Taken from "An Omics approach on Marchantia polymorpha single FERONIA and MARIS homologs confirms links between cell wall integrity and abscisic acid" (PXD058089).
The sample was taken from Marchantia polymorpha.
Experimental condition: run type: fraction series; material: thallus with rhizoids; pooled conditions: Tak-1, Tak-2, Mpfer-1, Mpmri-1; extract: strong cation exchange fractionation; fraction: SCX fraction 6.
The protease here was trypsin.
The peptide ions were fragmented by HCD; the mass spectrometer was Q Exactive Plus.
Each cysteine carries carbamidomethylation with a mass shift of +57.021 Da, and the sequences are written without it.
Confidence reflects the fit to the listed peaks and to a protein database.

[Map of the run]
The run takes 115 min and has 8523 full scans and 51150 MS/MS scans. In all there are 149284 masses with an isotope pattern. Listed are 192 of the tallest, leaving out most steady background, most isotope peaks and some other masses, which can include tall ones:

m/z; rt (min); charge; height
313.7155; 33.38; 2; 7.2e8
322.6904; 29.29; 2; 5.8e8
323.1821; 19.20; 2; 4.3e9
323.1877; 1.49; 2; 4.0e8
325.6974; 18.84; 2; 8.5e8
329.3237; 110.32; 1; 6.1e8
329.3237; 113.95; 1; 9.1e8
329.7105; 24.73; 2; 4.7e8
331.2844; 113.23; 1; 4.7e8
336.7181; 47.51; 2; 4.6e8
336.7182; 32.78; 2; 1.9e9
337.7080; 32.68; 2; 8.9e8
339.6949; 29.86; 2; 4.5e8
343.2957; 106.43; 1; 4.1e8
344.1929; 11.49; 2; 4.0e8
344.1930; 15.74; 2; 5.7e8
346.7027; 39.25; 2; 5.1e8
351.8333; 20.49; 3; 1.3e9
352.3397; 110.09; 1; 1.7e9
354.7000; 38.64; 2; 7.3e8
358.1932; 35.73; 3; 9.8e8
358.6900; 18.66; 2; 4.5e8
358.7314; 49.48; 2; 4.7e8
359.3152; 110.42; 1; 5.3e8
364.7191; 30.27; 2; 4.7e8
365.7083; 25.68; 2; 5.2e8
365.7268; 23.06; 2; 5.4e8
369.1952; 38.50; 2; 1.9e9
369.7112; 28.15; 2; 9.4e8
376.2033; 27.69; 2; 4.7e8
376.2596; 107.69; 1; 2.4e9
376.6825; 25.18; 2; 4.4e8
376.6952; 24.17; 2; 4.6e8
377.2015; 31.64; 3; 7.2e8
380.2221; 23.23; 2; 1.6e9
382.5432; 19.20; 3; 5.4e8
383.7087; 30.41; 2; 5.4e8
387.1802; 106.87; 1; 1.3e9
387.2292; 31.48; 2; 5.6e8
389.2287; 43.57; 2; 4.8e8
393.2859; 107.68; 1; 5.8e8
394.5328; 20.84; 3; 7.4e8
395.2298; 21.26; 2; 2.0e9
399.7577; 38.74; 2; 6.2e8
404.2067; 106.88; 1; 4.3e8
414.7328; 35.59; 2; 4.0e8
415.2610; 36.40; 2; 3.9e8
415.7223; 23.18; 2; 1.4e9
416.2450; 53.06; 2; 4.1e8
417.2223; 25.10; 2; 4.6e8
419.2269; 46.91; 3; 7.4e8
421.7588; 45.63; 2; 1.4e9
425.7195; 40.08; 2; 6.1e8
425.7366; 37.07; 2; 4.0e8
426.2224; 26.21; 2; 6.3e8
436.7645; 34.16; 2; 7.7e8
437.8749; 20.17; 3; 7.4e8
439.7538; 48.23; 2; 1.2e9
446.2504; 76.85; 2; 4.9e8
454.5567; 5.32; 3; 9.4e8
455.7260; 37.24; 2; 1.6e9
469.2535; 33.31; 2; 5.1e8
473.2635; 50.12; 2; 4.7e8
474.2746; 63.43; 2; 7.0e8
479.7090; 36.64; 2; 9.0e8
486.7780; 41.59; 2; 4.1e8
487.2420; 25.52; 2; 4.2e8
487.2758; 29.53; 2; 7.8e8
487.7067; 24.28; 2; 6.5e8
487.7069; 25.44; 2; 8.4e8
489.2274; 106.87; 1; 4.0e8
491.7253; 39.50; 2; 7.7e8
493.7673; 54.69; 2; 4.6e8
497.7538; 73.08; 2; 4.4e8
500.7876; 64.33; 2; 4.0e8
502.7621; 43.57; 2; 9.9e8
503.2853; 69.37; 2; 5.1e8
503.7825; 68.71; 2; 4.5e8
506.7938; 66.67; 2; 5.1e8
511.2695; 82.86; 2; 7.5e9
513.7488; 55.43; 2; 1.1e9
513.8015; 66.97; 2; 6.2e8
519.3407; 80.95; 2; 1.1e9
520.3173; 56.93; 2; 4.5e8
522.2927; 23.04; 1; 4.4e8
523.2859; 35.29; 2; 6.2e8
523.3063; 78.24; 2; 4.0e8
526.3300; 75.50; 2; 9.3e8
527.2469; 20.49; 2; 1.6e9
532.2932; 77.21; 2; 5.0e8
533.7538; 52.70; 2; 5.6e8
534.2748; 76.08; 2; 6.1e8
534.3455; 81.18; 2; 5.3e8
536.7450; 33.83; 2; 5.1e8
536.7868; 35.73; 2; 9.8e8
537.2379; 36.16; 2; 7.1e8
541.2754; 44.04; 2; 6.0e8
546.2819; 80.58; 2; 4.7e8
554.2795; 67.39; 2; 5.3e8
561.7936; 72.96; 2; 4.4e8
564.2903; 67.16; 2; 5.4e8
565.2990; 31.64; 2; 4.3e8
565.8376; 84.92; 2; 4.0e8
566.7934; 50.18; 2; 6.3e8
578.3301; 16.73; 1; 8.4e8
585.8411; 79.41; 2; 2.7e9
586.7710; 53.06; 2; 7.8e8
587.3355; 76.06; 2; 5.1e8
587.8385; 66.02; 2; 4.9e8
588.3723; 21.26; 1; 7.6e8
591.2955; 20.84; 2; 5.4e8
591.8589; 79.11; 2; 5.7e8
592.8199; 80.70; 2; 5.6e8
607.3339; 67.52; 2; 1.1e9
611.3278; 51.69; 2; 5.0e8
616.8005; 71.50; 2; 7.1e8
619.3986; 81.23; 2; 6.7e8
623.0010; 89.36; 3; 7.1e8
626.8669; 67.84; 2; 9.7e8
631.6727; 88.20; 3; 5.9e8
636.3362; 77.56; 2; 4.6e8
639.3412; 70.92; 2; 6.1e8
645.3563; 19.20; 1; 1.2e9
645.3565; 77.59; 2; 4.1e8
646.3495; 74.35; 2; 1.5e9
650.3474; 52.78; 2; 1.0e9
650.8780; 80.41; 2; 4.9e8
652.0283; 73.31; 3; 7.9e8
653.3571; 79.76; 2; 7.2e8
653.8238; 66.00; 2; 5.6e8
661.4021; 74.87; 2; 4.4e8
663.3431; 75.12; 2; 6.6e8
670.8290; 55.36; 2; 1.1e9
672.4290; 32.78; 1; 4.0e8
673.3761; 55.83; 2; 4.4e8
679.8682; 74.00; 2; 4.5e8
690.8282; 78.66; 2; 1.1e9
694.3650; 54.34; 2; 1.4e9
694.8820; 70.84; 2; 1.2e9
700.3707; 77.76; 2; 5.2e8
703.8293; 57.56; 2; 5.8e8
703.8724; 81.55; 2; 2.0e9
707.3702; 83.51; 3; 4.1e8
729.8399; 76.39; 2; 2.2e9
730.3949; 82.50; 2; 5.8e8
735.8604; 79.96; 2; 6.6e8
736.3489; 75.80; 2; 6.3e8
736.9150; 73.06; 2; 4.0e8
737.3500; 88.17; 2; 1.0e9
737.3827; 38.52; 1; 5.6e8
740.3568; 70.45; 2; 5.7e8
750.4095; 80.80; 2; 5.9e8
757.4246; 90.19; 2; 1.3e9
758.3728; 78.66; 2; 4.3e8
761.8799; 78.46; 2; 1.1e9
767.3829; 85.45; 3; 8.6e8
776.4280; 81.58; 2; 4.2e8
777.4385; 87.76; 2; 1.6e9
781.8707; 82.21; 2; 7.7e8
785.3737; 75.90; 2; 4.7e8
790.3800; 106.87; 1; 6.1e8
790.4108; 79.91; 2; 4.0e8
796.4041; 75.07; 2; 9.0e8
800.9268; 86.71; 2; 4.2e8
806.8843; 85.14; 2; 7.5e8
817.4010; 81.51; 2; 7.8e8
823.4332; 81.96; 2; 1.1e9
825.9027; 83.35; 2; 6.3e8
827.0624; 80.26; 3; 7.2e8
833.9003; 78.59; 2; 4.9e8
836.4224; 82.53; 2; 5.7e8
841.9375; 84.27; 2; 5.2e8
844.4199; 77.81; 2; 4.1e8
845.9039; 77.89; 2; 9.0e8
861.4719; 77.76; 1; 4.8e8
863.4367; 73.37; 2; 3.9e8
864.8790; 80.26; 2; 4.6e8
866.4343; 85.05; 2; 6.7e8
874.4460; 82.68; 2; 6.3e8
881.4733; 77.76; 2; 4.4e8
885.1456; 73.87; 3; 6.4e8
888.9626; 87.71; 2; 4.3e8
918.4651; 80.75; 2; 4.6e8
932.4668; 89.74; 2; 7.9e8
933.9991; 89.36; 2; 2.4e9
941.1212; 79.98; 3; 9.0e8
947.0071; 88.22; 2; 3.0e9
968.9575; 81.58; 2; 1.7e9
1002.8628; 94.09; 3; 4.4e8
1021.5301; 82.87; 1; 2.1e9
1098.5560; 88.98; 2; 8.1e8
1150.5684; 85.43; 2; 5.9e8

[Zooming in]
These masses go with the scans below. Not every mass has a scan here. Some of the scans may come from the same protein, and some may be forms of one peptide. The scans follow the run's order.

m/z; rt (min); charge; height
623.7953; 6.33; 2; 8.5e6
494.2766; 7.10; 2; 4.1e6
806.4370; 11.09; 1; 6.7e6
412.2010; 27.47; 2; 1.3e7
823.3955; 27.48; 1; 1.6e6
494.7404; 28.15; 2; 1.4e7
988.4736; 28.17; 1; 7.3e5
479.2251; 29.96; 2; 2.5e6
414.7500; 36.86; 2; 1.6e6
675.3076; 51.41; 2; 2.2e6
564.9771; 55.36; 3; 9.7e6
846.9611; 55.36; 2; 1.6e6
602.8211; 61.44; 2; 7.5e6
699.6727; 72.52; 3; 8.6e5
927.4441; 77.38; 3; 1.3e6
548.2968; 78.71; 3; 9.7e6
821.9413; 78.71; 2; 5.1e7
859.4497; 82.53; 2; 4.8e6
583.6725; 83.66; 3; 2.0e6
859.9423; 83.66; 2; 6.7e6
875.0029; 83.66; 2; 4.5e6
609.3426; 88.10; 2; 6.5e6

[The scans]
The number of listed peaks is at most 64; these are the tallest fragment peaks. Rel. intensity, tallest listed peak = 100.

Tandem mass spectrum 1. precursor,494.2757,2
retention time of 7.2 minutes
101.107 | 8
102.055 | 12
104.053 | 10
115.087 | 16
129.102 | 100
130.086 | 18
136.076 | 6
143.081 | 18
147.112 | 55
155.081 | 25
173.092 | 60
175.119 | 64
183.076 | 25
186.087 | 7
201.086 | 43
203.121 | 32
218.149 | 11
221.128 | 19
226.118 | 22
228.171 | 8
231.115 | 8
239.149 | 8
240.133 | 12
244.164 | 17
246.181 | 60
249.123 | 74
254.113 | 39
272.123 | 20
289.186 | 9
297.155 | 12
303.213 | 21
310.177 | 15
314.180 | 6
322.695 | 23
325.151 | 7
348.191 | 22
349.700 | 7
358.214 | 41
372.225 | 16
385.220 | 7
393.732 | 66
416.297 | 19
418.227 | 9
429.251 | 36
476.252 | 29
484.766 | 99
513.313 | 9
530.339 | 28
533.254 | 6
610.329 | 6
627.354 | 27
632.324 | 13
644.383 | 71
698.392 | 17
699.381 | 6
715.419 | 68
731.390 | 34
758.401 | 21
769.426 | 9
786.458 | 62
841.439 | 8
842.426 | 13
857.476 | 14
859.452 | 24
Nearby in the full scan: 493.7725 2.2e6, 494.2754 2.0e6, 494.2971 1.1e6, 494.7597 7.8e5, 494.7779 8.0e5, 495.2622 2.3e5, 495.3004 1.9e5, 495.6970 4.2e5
Sequence: KQVVDEAAK
Posterior probability: 0.90
Assigned peaks: 101.107 a1 | 102.055 imm. E | 129.102 y1-H2O | 130.086 y1-NH3 | 147.112 y1 | 218.149 y2 | 239.149 b2-H2O | 240.133 b2-NH3 | 289.186 y3 | 418.227 y4 | 533.254 y5 | 632.324 y6 | 731.390 y7 | 841.439 b8 | 842.426 y8-NH3 | 859.452 y8
Looks chimeric with: EAAANNLKR, 2+, precursor 493.77. Ions: 175.119 y1 | 201.086 b2 | 272.123 b3 | 303.213 y2 | 416.297 y3 | 530.339 y4 | 644.383 y5 | 715.419 y6 | 786.458 y7

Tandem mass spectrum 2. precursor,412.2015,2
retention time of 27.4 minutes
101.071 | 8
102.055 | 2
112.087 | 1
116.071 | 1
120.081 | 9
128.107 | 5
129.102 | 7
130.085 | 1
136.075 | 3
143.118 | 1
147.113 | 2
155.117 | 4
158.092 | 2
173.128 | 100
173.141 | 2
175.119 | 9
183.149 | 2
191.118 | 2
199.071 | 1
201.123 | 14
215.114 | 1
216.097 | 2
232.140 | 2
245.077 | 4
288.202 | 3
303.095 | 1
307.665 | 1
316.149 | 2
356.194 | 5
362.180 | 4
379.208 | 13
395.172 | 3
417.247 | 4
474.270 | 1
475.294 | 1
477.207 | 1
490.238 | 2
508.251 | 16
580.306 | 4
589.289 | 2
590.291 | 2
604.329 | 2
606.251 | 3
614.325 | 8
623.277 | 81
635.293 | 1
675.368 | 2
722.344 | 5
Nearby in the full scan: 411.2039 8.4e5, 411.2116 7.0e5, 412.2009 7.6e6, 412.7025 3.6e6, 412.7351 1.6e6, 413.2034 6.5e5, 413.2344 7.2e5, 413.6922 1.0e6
Sequence: TVDEFGR
Posterior probability: 0.99
Assigned peaks: 102.055 imm. E | 112.087 imm. R-NH3 | 120.081 imm. F | 158.092 y1-NH3 | 173.128 a2 | 175.119 y1 | 201.123 b2 | 215.114 y2-NH3 | 232.140 y2 | 245.077 internal-DE | 316.149 b3 | 362.180 y3-NH3 | 379.208 y3 | 490.238 y4-H2O | 508.251 y4 | 606.251 y5-NH3 | 623.277 y5 | 722.344 y6

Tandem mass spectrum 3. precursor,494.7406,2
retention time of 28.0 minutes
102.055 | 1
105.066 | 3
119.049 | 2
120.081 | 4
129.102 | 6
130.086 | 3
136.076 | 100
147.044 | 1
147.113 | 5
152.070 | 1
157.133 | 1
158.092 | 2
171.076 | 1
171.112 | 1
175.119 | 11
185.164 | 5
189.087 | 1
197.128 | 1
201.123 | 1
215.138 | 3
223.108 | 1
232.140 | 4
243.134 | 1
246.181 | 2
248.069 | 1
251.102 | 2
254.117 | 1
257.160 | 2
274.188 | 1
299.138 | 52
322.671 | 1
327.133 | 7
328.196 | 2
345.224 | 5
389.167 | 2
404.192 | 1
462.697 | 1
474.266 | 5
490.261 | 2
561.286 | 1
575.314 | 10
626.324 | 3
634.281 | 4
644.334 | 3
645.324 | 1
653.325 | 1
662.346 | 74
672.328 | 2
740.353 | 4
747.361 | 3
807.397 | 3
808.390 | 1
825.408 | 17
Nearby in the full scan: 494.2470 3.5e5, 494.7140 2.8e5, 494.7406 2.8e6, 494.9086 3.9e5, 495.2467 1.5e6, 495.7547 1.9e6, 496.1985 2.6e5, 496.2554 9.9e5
Sequence: YYSTEAVR
Posterior probability: 0.99
Assigned peaks: 102.055 imm. E | 136.076 imm. Y | 158.092 y1-NH3 | 171.076 internal-ST-H2O | 171.112 internal-AV | 175.119 y1 | 189.087 internal-ST | 223.108 internal-YS-CO | 251.102 internal-YS | 257.160 y2-NH3 | 274.188 y2 | 299.138 a2 | 322.671 y6-H2O(2+) | 327.133 b2 | 328.196 y3-NH3 | 345.224 y3 | 389.167 internal-STEA | 474.266 y4 | 575.314 y5 | 644.334 y6-H2O | 645.324 y6-NH3 | 662.346 y6 | 807.397 y7-H2O | 808.390 y7-NH3 | 825.408 y7

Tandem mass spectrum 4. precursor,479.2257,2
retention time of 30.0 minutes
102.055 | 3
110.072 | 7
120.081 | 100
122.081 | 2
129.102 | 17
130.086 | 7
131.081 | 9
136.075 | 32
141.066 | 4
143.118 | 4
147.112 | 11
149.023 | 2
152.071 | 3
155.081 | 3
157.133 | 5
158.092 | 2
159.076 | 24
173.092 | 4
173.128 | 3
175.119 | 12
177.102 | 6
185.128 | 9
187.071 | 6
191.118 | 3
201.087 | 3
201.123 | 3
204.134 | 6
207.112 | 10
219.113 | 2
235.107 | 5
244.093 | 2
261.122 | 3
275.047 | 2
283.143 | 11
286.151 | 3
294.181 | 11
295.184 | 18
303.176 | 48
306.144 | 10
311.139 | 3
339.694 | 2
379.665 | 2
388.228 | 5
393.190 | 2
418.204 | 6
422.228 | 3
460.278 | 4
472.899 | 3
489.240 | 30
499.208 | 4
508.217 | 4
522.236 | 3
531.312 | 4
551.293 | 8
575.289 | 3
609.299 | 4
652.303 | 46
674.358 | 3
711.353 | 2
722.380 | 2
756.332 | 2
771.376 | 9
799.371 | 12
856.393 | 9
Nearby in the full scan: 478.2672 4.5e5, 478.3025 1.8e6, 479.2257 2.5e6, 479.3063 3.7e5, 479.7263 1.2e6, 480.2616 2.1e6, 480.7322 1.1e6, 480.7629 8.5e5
Sequence: TGFYADQR
Posterior probability: 0.99
Assigned peaks: 120.081 imm. F | 131.081 a2 | 136.075 imm. Y | 141.066 b2-H2O | 158.092 y1-NH3 | 159.076 b2 | 175.119 y1 | 187.071 internal-AD | 207.112 internal-YA-CO | 235.107 internal-YA | 244.093 internal-DQ | 283.143 internal-FY-CO | 286.151 y2-NH3 | 303.176 y2 | 306.144 b3 | 311.139 internal-FY | 418.204 y3 | 489.240 y4 | 522.236 b5-H2O | 652.303 y5 | 799.371 y6 | 856.393 y7

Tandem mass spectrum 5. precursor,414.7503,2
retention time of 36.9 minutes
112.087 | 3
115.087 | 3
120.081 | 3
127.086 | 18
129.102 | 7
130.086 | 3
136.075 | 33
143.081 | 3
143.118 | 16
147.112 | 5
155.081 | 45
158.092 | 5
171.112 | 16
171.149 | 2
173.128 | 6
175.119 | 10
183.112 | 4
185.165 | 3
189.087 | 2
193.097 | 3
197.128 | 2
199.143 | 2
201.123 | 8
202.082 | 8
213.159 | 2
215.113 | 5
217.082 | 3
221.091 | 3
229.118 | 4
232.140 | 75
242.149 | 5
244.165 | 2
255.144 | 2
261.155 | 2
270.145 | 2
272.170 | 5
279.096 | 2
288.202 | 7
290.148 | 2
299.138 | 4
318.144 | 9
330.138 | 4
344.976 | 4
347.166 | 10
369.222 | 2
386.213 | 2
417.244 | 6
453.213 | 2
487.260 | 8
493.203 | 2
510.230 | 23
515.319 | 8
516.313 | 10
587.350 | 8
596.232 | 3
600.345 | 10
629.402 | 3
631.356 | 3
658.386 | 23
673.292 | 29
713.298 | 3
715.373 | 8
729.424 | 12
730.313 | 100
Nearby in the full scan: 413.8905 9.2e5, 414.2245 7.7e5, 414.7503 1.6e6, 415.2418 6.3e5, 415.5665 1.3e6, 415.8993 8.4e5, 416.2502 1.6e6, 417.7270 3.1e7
Sequence: VAAAVELR
Posterior probability: 0.99
Assigned peaks: 112.087 imm. R-NH3 | 143.118 a2 | 158.092 y1-NH3 | 171.112 b2 | 175.119 y1 | 242.149 b3 | 288.202 y2 | 417.244 y3 | 516.313 y4 | 587.350 y5 | 658.386 y6 | 729.424 y7
Looks chimeric with: LDITNPR, 2+, precursor 414.73. Ions: 229.118 b2 | 272.170 y2 | 386.213 y3 | 487.260 y4 | 600.345 y5 | 715.373 y6

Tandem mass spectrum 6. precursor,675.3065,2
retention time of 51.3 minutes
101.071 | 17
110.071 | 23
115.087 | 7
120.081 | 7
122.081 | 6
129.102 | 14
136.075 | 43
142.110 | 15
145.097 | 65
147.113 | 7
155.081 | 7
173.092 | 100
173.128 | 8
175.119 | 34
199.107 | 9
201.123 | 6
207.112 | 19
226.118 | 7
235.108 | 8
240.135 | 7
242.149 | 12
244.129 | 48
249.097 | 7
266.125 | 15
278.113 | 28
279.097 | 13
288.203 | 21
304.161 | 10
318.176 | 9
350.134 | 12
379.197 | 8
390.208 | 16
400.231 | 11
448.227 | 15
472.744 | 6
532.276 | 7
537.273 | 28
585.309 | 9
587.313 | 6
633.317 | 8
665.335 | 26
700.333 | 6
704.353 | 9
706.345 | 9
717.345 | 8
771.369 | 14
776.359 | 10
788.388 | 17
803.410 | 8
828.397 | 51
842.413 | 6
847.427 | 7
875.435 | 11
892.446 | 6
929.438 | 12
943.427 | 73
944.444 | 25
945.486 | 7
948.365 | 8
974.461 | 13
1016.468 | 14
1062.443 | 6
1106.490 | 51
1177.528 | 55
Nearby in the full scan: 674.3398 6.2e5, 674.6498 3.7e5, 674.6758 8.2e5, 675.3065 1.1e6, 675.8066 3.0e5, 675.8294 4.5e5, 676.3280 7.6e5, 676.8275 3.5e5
Sequence: TAAYDYQFSQR
Posterior probability: 0.99
Assigned peaks: 101.071 imm. Q | 120.081 imm. F | 136.075 imm. Y | 145.097 a2 | 155.081 b2-H2O | 173.092 b2 | 175.119 y1 | 207.112 internal-AY-CO | 226.118 b3-H2O | 235.108 internal-AY | 244.129 b3 | 279.097 internal-YD | 350.134 internal-AYD | 390.208 y3 | 537.273 y4 | 665.335 y5 | 828.397 y6 | 943.427 y7 | 1106.490 y8 | 1177.528 y9
Looks chimeric with: VHTEPAAVSLSSAADNAPQR, 3+, precursor 674.34. Ions: 400.231 y3 | 585.309 y5 | 700.333 y6 | 771.369 y7 | 842.413 y8 | 892.446 b9 | 929.438 y9 | 1016.468 y10

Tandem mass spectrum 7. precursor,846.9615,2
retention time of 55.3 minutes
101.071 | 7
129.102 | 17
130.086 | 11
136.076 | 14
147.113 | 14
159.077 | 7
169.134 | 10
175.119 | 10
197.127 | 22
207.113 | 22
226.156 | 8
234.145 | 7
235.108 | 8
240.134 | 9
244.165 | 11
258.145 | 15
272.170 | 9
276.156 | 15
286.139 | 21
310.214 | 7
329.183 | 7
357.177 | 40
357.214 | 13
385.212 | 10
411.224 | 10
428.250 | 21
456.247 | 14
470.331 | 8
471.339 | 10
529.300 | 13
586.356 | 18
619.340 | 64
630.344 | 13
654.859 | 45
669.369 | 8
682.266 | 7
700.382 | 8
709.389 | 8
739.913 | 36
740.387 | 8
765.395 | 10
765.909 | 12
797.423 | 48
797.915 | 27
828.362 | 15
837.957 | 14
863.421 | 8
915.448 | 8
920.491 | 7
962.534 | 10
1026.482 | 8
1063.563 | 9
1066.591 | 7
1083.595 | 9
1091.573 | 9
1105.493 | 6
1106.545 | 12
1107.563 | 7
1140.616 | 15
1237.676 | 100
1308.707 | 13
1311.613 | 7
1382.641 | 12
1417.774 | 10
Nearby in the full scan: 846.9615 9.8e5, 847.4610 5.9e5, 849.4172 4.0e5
Sequence: VN(deam)GIAPGPIKDTPGVEK
Posterior probability: 0.99
Assigned peaks: 129.102 y1-H2O | 130.086 y1-NH3 | 147.113 y1 | 258.145 y2-H2O | 276.156 y2 | 286.139 internal-N(deam)GI | 357.177 internal-N(deam)GIA | 357.214 y3-H2O | 385.212 b4 | 428.250 a5 | 456.247 b5 | 529.300 y5 | 619.340 y12(2+) | 630.344 y6 | 654.859 y13(2+) | 700.382 b15-H2O(2+) | 709.389 b15(2+) | 739.913 y15(2+) | 765.395 b16-NH3(2+) | 797.423 y16(2+) | 837.957 p-H2O(2+) | 1063.563 b11 | 1066.591 y10-NH3 | 1083.595 y10 | 1140.616 y11 | 1237.676 y12 | 1308.707 y13 | 1417.774 b15

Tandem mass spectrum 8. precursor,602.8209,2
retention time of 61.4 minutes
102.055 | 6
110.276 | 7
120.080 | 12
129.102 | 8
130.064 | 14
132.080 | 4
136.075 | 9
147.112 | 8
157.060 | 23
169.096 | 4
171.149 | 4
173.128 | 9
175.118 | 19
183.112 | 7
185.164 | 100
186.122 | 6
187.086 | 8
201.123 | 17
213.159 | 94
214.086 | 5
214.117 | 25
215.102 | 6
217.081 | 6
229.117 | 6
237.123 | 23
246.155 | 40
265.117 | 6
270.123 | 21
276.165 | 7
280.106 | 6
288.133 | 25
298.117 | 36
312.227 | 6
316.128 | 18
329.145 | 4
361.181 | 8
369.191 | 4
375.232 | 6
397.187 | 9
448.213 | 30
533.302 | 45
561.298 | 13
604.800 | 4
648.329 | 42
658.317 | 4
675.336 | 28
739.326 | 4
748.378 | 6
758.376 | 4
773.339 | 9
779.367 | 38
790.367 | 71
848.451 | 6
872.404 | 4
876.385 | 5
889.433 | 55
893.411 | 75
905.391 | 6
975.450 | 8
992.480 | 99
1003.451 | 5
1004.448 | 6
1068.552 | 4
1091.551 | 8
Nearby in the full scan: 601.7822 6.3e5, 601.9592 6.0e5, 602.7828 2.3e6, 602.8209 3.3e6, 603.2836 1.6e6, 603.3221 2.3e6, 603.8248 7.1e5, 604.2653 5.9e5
Sequence: LVVNMDGTVTR
Posterior probability: 0.99
Assigned peaks: 173.128 internal-TV-CO | 175.118 y1 | 183.112 internal-TV-H2O | 185.164 a2 | 186.122 internal-VN-CO | 201.123 internal-TV | 213.159 b2 | 214.117 internal-VN | 276.165 y2 | 312.227 b3 | 375.232 y3 | 533.302 y5 | 648.329 y6 | 779.367 y7 | 876.385 y8-NH3 | 893.411 y8 | 975.450 y9-NH3 | 992.480 y9 | 1091.551 y10

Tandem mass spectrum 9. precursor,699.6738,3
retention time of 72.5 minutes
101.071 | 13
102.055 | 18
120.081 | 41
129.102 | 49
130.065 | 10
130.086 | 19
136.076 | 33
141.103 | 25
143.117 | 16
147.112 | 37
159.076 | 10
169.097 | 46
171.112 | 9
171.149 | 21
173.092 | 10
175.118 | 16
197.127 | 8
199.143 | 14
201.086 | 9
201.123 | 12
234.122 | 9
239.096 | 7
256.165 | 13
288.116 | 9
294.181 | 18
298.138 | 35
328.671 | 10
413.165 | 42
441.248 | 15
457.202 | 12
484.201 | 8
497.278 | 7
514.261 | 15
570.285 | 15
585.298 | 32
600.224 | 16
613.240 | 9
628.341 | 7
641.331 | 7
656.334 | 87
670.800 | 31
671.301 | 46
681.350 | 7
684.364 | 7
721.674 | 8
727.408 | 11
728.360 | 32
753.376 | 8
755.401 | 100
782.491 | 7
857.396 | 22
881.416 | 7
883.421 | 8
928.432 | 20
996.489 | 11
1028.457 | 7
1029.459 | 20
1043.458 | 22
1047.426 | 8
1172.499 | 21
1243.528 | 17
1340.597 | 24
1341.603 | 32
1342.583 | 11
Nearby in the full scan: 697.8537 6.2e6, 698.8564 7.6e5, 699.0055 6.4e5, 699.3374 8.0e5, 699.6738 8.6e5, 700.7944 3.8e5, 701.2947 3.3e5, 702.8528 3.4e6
Sequence: unknown

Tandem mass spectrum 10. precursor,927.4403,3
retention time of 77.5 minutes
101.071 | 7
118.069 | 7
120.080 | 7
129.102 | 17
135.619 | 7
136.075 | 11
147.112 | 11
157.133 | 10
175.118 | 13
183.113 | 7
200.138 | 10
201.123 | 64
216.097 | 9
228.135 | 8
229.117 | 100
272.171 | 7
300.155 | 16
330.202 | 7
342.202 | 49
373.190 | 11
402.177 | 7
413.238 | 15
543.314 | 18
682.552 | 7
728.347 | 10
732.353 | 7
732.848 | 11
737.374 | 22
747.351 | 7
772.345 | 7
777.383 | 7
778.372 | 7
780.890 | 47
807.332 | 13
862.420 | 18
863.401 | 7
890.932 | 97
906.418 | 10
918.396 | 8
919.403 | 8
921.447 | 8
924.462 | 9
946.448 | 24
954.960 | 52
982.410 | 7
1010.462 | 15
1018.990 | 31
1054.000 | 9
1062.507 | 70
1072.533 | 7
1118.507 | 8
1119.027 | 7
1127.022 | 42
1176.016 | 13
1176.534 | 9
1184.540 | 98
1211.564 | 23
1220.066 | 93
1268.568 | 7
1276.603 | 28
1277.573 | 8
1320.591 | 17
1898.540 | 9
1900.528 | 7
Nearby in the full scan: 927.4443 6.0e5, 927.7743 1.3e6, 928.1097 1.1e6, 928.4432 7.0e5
Sequence: DLLADESQQGYSSGEDFTAQRPLPR
Posterior probability: 0.99
Assigned peaks: 101.071 imm. Q | 120.080 imm. F | 136.075 imm. Y | 175.118 y1 | 201.123 a2 | 216.097 internal-SQ | 229.117 b2 | 272.171 y2 | 300.155 internal-LAD | 342.202 b3 | 413.238 b4 | 543.314 y9(2+) | 737.374 y13(2+) | 780.890 y14(2+) | 862.420 y15(2+) | 890.932 y16(2+) | 946.448 y17-NH3(2+) | 954.960 y17(2+) | 1018.990 y18(2+) | 1054.000 y19-NH3(2+) | 1062.507 y19(2+) | 1118.507 y20-NH3(2+) | 1127.022 y20(2+) | 1184.540 y21(2+) | 1220.066 y22(2+) | 1276.603 y23(2+)

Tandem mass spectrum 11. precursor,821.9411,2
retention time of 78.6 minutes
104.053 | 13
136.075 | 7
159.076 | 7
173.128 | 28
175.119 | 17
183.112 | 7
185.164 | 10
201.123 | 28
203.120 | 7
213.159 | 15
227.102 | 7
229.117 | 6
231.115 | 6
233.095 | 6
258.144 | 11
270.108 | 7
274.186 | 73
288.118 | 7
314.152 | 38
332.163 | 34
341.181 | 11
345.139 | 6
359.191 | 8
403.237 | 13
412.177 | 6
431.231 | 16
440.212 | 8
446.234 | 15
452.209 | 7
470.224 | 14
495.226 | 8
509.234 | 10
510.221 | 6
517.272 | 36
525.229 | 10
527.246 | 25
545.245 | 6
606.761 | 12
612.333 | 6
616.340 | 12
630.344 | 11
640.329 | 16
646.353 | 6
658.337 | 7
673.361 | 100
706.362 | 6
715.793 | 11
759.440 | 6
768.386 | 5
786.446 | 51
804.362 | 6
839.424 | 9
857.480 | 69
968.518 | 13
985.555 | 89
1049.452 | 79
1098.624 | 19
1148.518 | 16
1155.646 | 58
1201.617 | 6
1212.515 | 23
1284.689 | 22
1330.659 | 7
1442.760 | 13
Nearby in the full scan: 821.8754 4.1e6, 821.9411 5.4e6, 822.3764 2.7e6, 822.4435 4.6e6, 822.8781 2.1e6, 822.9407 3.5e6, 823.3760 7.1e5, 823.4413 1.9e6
Sequence: SLGTEGIQAIGVAGDVR
Posterior probability: 0.99
Assigned peaks: 159.076 internal-GT | 173.128 a2 | 175.119 y1 | 183.112 b2-H2O | 201.123 b2 | 258.144 b3 | 270.108 internal-GTE-H2O | 274.186 y2 | 288.118 internal-GTE | 341.181 b4-H2O | 345.139 internal-GTEG | 359.191 b4 | 446.234 y4 | 470.224 b5-H2O | 517.272 y5 | 527.246 b6-H2O | 616.340 y6 | 630.344 a7 | 640.329 b7-H2O | 658.337 b7 | 673.361 y7 | 768.386 b8-H2O | 786.446 y8 | 839.424 b9-H2O | 857.480 y9 | 968.518 y10-NH3 | 1098.624 y11 | 1155.646 y12 | 1284.689 y13 | 1442.760 y15
Looks chimeric with: VTMVYPEPFCM(ox)PR, 2+, precursor 821.88. Ions: 332.163 b3 | 431.231 b4 | 1049.452 y8 | 1212.515 y9

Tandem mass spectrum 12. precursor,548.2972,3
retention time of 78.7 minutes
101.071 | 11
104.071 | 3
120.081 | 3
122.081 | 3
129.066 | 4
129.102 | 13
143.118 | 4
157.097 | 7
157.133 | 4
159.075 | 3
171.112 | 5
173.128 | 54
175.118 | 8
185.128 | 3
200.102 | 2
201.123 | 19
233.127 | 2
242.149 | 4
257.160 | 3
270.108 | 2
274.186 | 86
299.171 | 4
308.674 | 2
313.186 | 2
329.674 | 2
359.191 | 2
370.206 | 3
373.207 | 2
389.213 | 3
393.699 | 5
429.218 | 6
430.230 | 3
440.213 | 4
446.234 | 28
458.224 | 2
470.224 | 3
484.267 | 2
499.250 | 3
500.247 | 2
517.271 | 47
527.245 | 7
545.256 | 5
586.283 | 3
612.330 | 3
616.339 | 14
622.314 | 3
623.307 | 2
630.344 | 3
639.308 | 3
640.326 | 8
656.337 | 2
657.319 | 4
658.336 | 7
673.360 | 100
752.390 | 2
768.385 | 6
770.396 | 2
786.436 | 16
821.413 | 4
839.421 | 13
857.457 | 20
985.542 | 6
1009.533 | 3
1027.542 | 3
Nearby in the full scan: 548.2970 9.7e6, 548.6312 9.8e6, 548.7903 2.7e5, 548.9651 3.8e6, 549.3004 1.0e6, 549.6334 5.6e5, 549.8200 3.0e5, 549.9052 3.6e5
The same neutral mass as scan 11, at another charge and at about the same time. Shared peaks include scan 11's b7, y1, y2, y4, y5, y6, y7 and y8.
Sequence: SLGTEGIQAIGVAGDVR
Posterior probability: 0.99
Assigned peaks: 101.071 imm. Q | 129.066 internal-AG | 129.102 internal-GV-CO | 143.118 internal-LG-CO | 157.097 internal-GV | 157.133 internal-AI-CO | 159.075 internal-GT | 171.112 internal-LG | 173.128 a2 | 175.118 y1 | 185.128 internal-AI | 200.102 internal-QA | 201.123 b2 | 242.149 internal-IQ | 257.160 y2-NH3 | 274.186 y2 | 299.171 internal-GIQ | 308.674 y6(2+) | 313.186 internal-IQA | 359.191 b4 | 370.206 internal-GIQA | 389.213 y3 | 446.234 y4 | 470.224 b5-H2O | 484.267 y10-H2O(2+) | 500.247 y5-NH3 | 517.271 y5 | 527.245 b6-H2O | 545.256 b6 | 616.339 y6 | 630.344 a7 | 640.326 b7-H2O | 656.337 y7-NH3 | 658.336 b7 | 673.360 y7 | 768.385 b8-H2O | 786.436 y8 | 839.421 b9-H2O | 985.542 y10 | 1009.533 b11-H2O | 1027.542 b11

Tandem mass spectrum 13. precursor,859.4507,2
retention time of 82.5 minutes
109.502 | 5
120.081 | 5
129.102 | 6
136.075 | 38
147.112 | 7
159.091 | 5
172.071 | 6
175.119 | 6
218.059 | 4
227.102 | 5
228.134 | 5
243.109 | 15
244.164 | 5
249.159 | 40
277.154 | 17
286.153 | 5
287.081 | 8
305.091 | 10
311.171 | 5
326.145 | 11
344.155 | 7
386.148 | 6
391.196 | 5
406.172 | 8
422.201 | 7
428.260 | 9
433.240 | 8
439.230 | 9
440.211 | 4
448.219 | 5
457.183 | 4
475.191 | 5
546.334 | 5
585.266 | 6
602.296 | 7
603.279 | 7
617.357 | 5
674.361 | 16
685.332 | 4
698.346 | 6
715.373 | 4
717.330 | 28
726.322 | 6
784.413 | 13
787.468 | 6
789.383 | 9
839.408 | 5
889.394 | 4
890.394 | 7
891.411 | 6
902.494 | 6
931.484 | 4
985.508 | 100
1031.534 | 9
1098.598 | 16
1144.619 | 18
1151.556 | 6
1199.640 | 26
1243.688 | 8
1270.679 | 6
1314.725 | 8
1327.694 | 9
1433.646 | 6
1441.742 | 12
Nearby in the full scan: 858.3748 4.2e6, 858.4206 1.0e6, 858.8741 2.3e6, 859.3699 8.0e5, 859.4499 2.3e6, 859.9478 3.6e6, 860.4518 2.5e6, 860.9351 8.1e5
Sequence: YINGATLPVDGGNWIK
Posterior probability: 0.99
Assigned peaks: 129.102 y1-H2O | 136.075 imm. Y | 147.112 y1 | 159.091 imm. W | 172.071 internal-NG | 228.134 internal-IN | 243.109 internal-NGA | 249.159 a2 | 277.154 b2 | 344.155 internal-NGAT | 391.196 b3 | 448.219 b4 | 602.296 b6-H2O | 603.279 b6-NH3 | 674.361 y6 | 715.373 b7-H2O | 789.383 y7 | 985.508 y9 | 1098.598 y10 | 1199.640 y11 | 1270.679 y12 | 1327.694 y13 | 1441.742 y14
Looks chimeric with: VWPEEM(ox)FPMQPVGR, 2+, precursor 859.91. Ions: 175.119 y1 | 286.153 b2 | 428.260 y4 | 784.413 y7 | 931.484 y8 | 1433.646 y12

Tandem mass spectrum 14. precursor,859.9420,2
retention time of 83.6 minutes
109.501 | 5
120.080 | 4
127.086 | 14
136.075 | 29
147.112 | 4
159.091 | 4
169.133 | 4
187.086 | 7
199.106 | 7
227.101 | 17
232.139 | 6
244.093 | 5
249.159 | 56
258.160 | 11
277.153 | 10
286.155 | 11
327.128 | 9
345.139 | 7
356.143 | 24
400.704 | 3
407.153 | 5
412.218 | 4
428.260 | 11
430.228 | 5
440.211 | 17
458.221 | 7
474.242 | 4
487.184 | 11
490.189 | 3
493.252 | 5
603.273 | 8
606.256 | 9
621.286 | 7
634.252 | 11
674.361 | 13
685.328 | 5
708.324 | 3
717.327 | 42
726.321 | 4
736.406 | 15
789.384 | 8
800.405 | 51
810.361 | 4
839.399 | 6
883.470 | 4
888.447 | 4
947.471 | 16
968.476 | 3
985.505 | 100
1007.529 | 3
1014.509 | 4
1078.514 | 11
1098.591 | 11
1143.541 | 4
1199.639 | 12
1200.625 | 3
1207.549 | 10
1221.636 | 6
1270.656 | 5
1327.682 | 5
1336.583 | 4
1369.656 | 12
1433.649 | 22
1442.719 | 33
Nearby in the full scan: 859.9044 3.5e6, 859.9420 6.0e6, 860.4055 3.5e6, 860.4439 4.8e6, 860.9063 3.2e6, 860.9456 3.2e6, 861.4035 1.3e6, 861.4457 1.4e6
Relative to scan 13, this peptide measures about 0.98 Da heavier. Recurring here: that scan's y1, y6, y7, y9, y10, y11, y12 and y13. Shifted by that mass: that scan's y14 to 1442.719.
Sequence: YIN(deam)GATLPVDGGNWIK
Posterior probability: 0.99
Assigned peaks: 136.075 imm. Y | 147.112 y1 | 159.091 imm. W | 244.093 internal-N(deam)GA | 249.159 a2 | 277.153 b2 | 345.139 internal-N(deam)GAT | 428.260 y3-H2O | 493.252 y9(2+) | 603.273 b6-H2O | 621.286 b6 | 674.361 y6 | 717.327 b7-NH3 | 789.384 y7 | 888.447 y8 | 968.476 y9-NH3 | 985.505 y9 | 1098.591 y10 | 1199.639 y11 | 1270.656 y12 | 1327.682 y13 | 1442.719 y14

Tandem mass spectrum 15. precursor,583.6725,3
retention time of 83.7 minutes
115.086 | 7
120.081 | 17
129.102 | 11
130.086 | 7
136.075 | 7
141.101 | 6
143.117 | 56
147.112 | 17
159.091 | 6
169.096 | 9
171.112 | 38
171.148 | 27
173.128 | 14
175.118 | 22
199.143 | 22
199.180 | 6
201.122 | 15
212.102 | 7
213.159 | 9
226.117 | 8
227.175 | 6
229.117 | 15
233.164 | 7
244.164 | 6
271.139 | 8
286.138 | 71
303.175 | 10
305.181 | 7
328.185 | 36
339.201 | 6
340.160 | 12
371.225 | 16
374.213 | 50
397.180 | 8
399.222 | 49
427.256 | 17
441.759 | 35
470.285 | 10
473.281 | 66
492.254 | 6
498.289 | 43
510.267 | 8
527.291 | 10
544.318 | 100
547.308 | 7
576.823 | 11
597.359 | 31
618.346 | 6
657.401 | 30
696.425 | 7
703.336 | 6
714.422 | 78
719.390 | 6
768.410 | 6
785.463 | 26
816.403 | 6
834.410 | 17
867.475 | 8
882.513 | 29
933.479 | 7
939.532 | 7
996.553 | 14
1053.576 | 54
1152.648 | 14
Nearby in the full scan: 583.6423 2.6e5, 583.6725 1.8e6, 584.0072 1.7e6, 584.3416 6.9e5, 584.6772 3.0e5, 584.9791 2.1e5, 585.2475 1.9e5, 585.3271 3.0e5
Sequence: AVDLVVVGGGPAGLAVAQR
Posterior probability: 0.99
Assigned peaks: 141.101 internal-PA-CO | 143.117 a2 | 169.096 internal-PA | 171.112 b2 | 171.148 internal-VV-CO | 175.118 y1 | 199.143 internal-VV | 201.122 internal-DL-CO | 212.102 internal-GGP | 213.159 internal-LV | 226.117 internal-GPA | 229.117 internal-DL | 271.139 internal-VGGG | 286.138 b3 | 303.175 y2 | 328.185 internal-VDL | 339.201 internal-PAGL | 371.225 a4 | 374.213 y3 | 399.222 b4 | 427.256 internal-VDLV | 441.759 y9(2+) | 473.281 y4 | 498.289 b5 | 527.291 y12(2+) | 544.318 y5 | 576.823 y13(2+) | 597.359 b6 | 657.401 y6 | 696.425 b7 | 714.422 y7 | 785.463 y8 | 882.513 y9 | 939.532 y10 | 996.553 y11 | 1053.576 y12 | 1152.648 y13
Looks chimeric with: IFEQGAGLVDTALETGK, 3+, precursor 583.64. Ions: 147.112 y1 | 305.181 y3 | 547.308 y5 | 618.346 y6 | 703.336 b7 | 719.390 y7 | 933.479 y9

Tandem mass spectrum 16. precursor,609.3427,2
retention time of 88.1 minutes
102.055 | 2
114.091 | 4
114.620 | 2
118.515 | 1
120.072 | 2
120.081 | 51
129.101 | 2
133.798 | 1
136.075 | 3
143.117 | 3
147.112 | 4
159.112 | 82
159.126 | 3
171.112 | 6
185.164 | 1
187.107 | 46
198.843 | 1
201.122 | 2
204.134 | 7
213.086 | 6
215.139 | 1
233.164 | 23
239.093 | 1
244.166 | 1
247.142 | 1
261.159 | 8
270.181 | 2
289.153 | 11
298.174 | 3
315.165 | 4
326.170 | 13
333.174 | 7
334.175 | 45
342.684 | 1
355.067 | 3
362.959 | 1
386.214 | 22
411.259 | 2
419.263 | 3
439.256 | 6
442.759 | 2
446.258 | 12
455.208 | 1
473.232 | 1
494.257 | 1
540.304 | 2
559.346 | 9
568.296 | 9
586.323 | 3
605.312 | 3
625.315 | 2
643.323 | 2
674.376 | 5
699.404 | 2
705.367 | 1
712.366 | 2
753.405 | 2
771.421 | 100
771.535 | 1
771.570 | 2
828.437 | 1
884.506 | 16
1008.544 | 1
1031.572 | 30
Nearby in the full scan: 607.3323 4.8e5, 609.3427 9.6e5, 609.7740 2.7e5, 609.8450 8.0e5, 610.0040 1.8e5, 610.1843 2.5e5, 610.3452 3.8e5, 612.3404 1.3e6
Sequence: SVFLPDILEGK
Posterior probability: 0.99
Assigned peaks: 102.055 imm. E | 120.081 imm. F | 129.101 y1-H2O | 147.112 y1 | 159.112 a2 | 187.107 b2 | 204.134 y2 | 213.086 internal-PD | 233.164 internal-FL-CO | 247.142 internal-VF | 261.159 internal-FL | 315.165 y3-H2O | 326.170 internal-LPD | 333.174 y3 | 334.175 b3 | 386.214 y7(2+) | 439.256 internal-LPDI | 442.759 y8(2+) | 446.258 y4 | 559.346 y5 | 568.296 internal-PDILE | 625.315 internal-PDILEG | 674.376 y6 | 753.405 y7-H2O | 771.421 y7 | 884.506 y8 | 1031.572 y9

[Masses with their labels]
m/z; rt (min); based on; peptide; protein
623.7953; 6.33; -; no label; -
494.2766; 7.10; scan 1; KQVVDEAAK; 2,4-dienoyl-CoA reductase [(3E)-enoyl-CoA-producing] (A0A176VKY1)
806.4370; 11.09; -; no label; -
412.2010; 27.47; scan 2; TVDEFGR; 2,4-dienoyl-CoA reductase [(3E)-enoyl-CoA-producing] (A0A176VKY1)
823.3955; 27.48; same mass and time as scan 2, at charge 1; TVDEFGR; 2,4-dienoyl-CoA reductase [(3E)-enoyl-CoA-producing] (A0A176VKY1)
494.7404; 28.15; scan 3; YYSTEAVR; 2,4-dienoyl-CoA reductase [(3E)-enoyl-CoA-producing] (A0A176VKY1)
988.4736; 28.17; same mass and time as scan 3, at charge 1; YYSTEAVR; 2,4-dienoyl-CoA reductase [(3E)-enoyl-CoA-producing] (A0A176VKY1)
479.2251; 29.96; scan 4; TGFYADQR; PUA domain-containing protein (A0A176WIG0)
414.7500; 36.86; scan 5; VAAAVELR; PUA domain-containing protein (A0A176WIG0)
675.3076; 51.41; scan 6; TAAYDYQFSQR; AAA+ ATPase domain-containing protein (A0AAF6ALW4)
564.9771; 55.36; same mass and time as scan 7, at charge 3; VN(deam)GIAPGPIKDTPGVEK; 2,4-dienoyl-CoA reductase [(3E)-enoyl-CoA-producing] (A0A176VKY1)
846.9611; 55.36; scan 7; VN(deam)GIAPGPIKDTPGVEK; 2,4-dienoyl-CoA reductase [(3E)-enoyl-CoA-producing] (A0A176VKY1)
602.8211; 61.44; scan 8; LVVNMDGTVTR; 2,4-dienoyl-CoA reductase [(3E)-enoyl-CoA-producing] (A0A176VKY1)
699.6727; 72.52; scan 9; no label; -
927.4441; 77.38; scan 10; DLLADESQQGYSSGEDFTAQRPLPR; AAA+ ATPase domain-containing protein (A0AAF6ALW4)
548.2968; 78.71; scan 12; SLGTEGIQAIGVAGDVR; 2,4-dienoyl-CoA reductase [(3E)-enoyl-CoA-producing] (A0A176VKY1)
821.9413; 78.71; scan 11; SLGTEGIQAIGVAGDVR; 2,4-dienoyl-CoA reductase [(3E)-enoyl-CoA-producing] (A0A176VKY1)
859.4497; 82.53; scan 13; YINGATLPVDGGNWIK; 2,4-dienoyl-CoA reductase [(3E)-enoyl-CoA-producing] (A0A176VKY1)
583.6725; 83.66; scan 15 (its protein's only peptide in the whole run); AVDLVVVGGGPAGLAVAQR; lycopene beta-cyclase (A0A176VI81) (rests on one peptide)
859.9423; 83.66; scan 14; YIN(deam)GATLPVDGGNWIK; 2,4-dienoyl-CoA reductase [(3E)-enoyl-CoA-producing] (A0A176VKY1)
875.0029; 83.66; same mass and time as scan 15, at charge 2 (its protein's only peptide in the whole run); AVDLVVVGGGPAGLAVAQR; lycopene beta-cyclase (A0A176VI81) (rests on one peptide)
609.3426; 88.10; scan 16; SVFLPDILEGK; 2,4-dienoyl-CoA reductase [(3E)-enoyl-CoA-producing] (A0A176VKY1)

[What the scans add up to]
- Scans 1, 2, 3, 7, 8, 11, 12, 13, 14 and 16: 8 peptides of 2,4-dienoyl-CoA reductase [(3E)-enoyl-CoA-producing] (AXG93_517s1190, A0A176VKY1). These scans cover residues 5-15, 48-73, 85-91, 196-223, 247-262 and 266-273 of its 293 residues.
- Scans 4 and 5: 2 peptides of PUA domain-containing protein (AXG93_1409s1060, A0A176WIG0). These scans cover residues 161-168 and 284-291 of its 495 residues.
- Scans 6 and 10: 2 peptides of AAA+ ATPase domain-containing protein (Mp_1g05660, A0AAF6ALW4). These scans cover residues 307-331 and 350-360 of its 401 residues.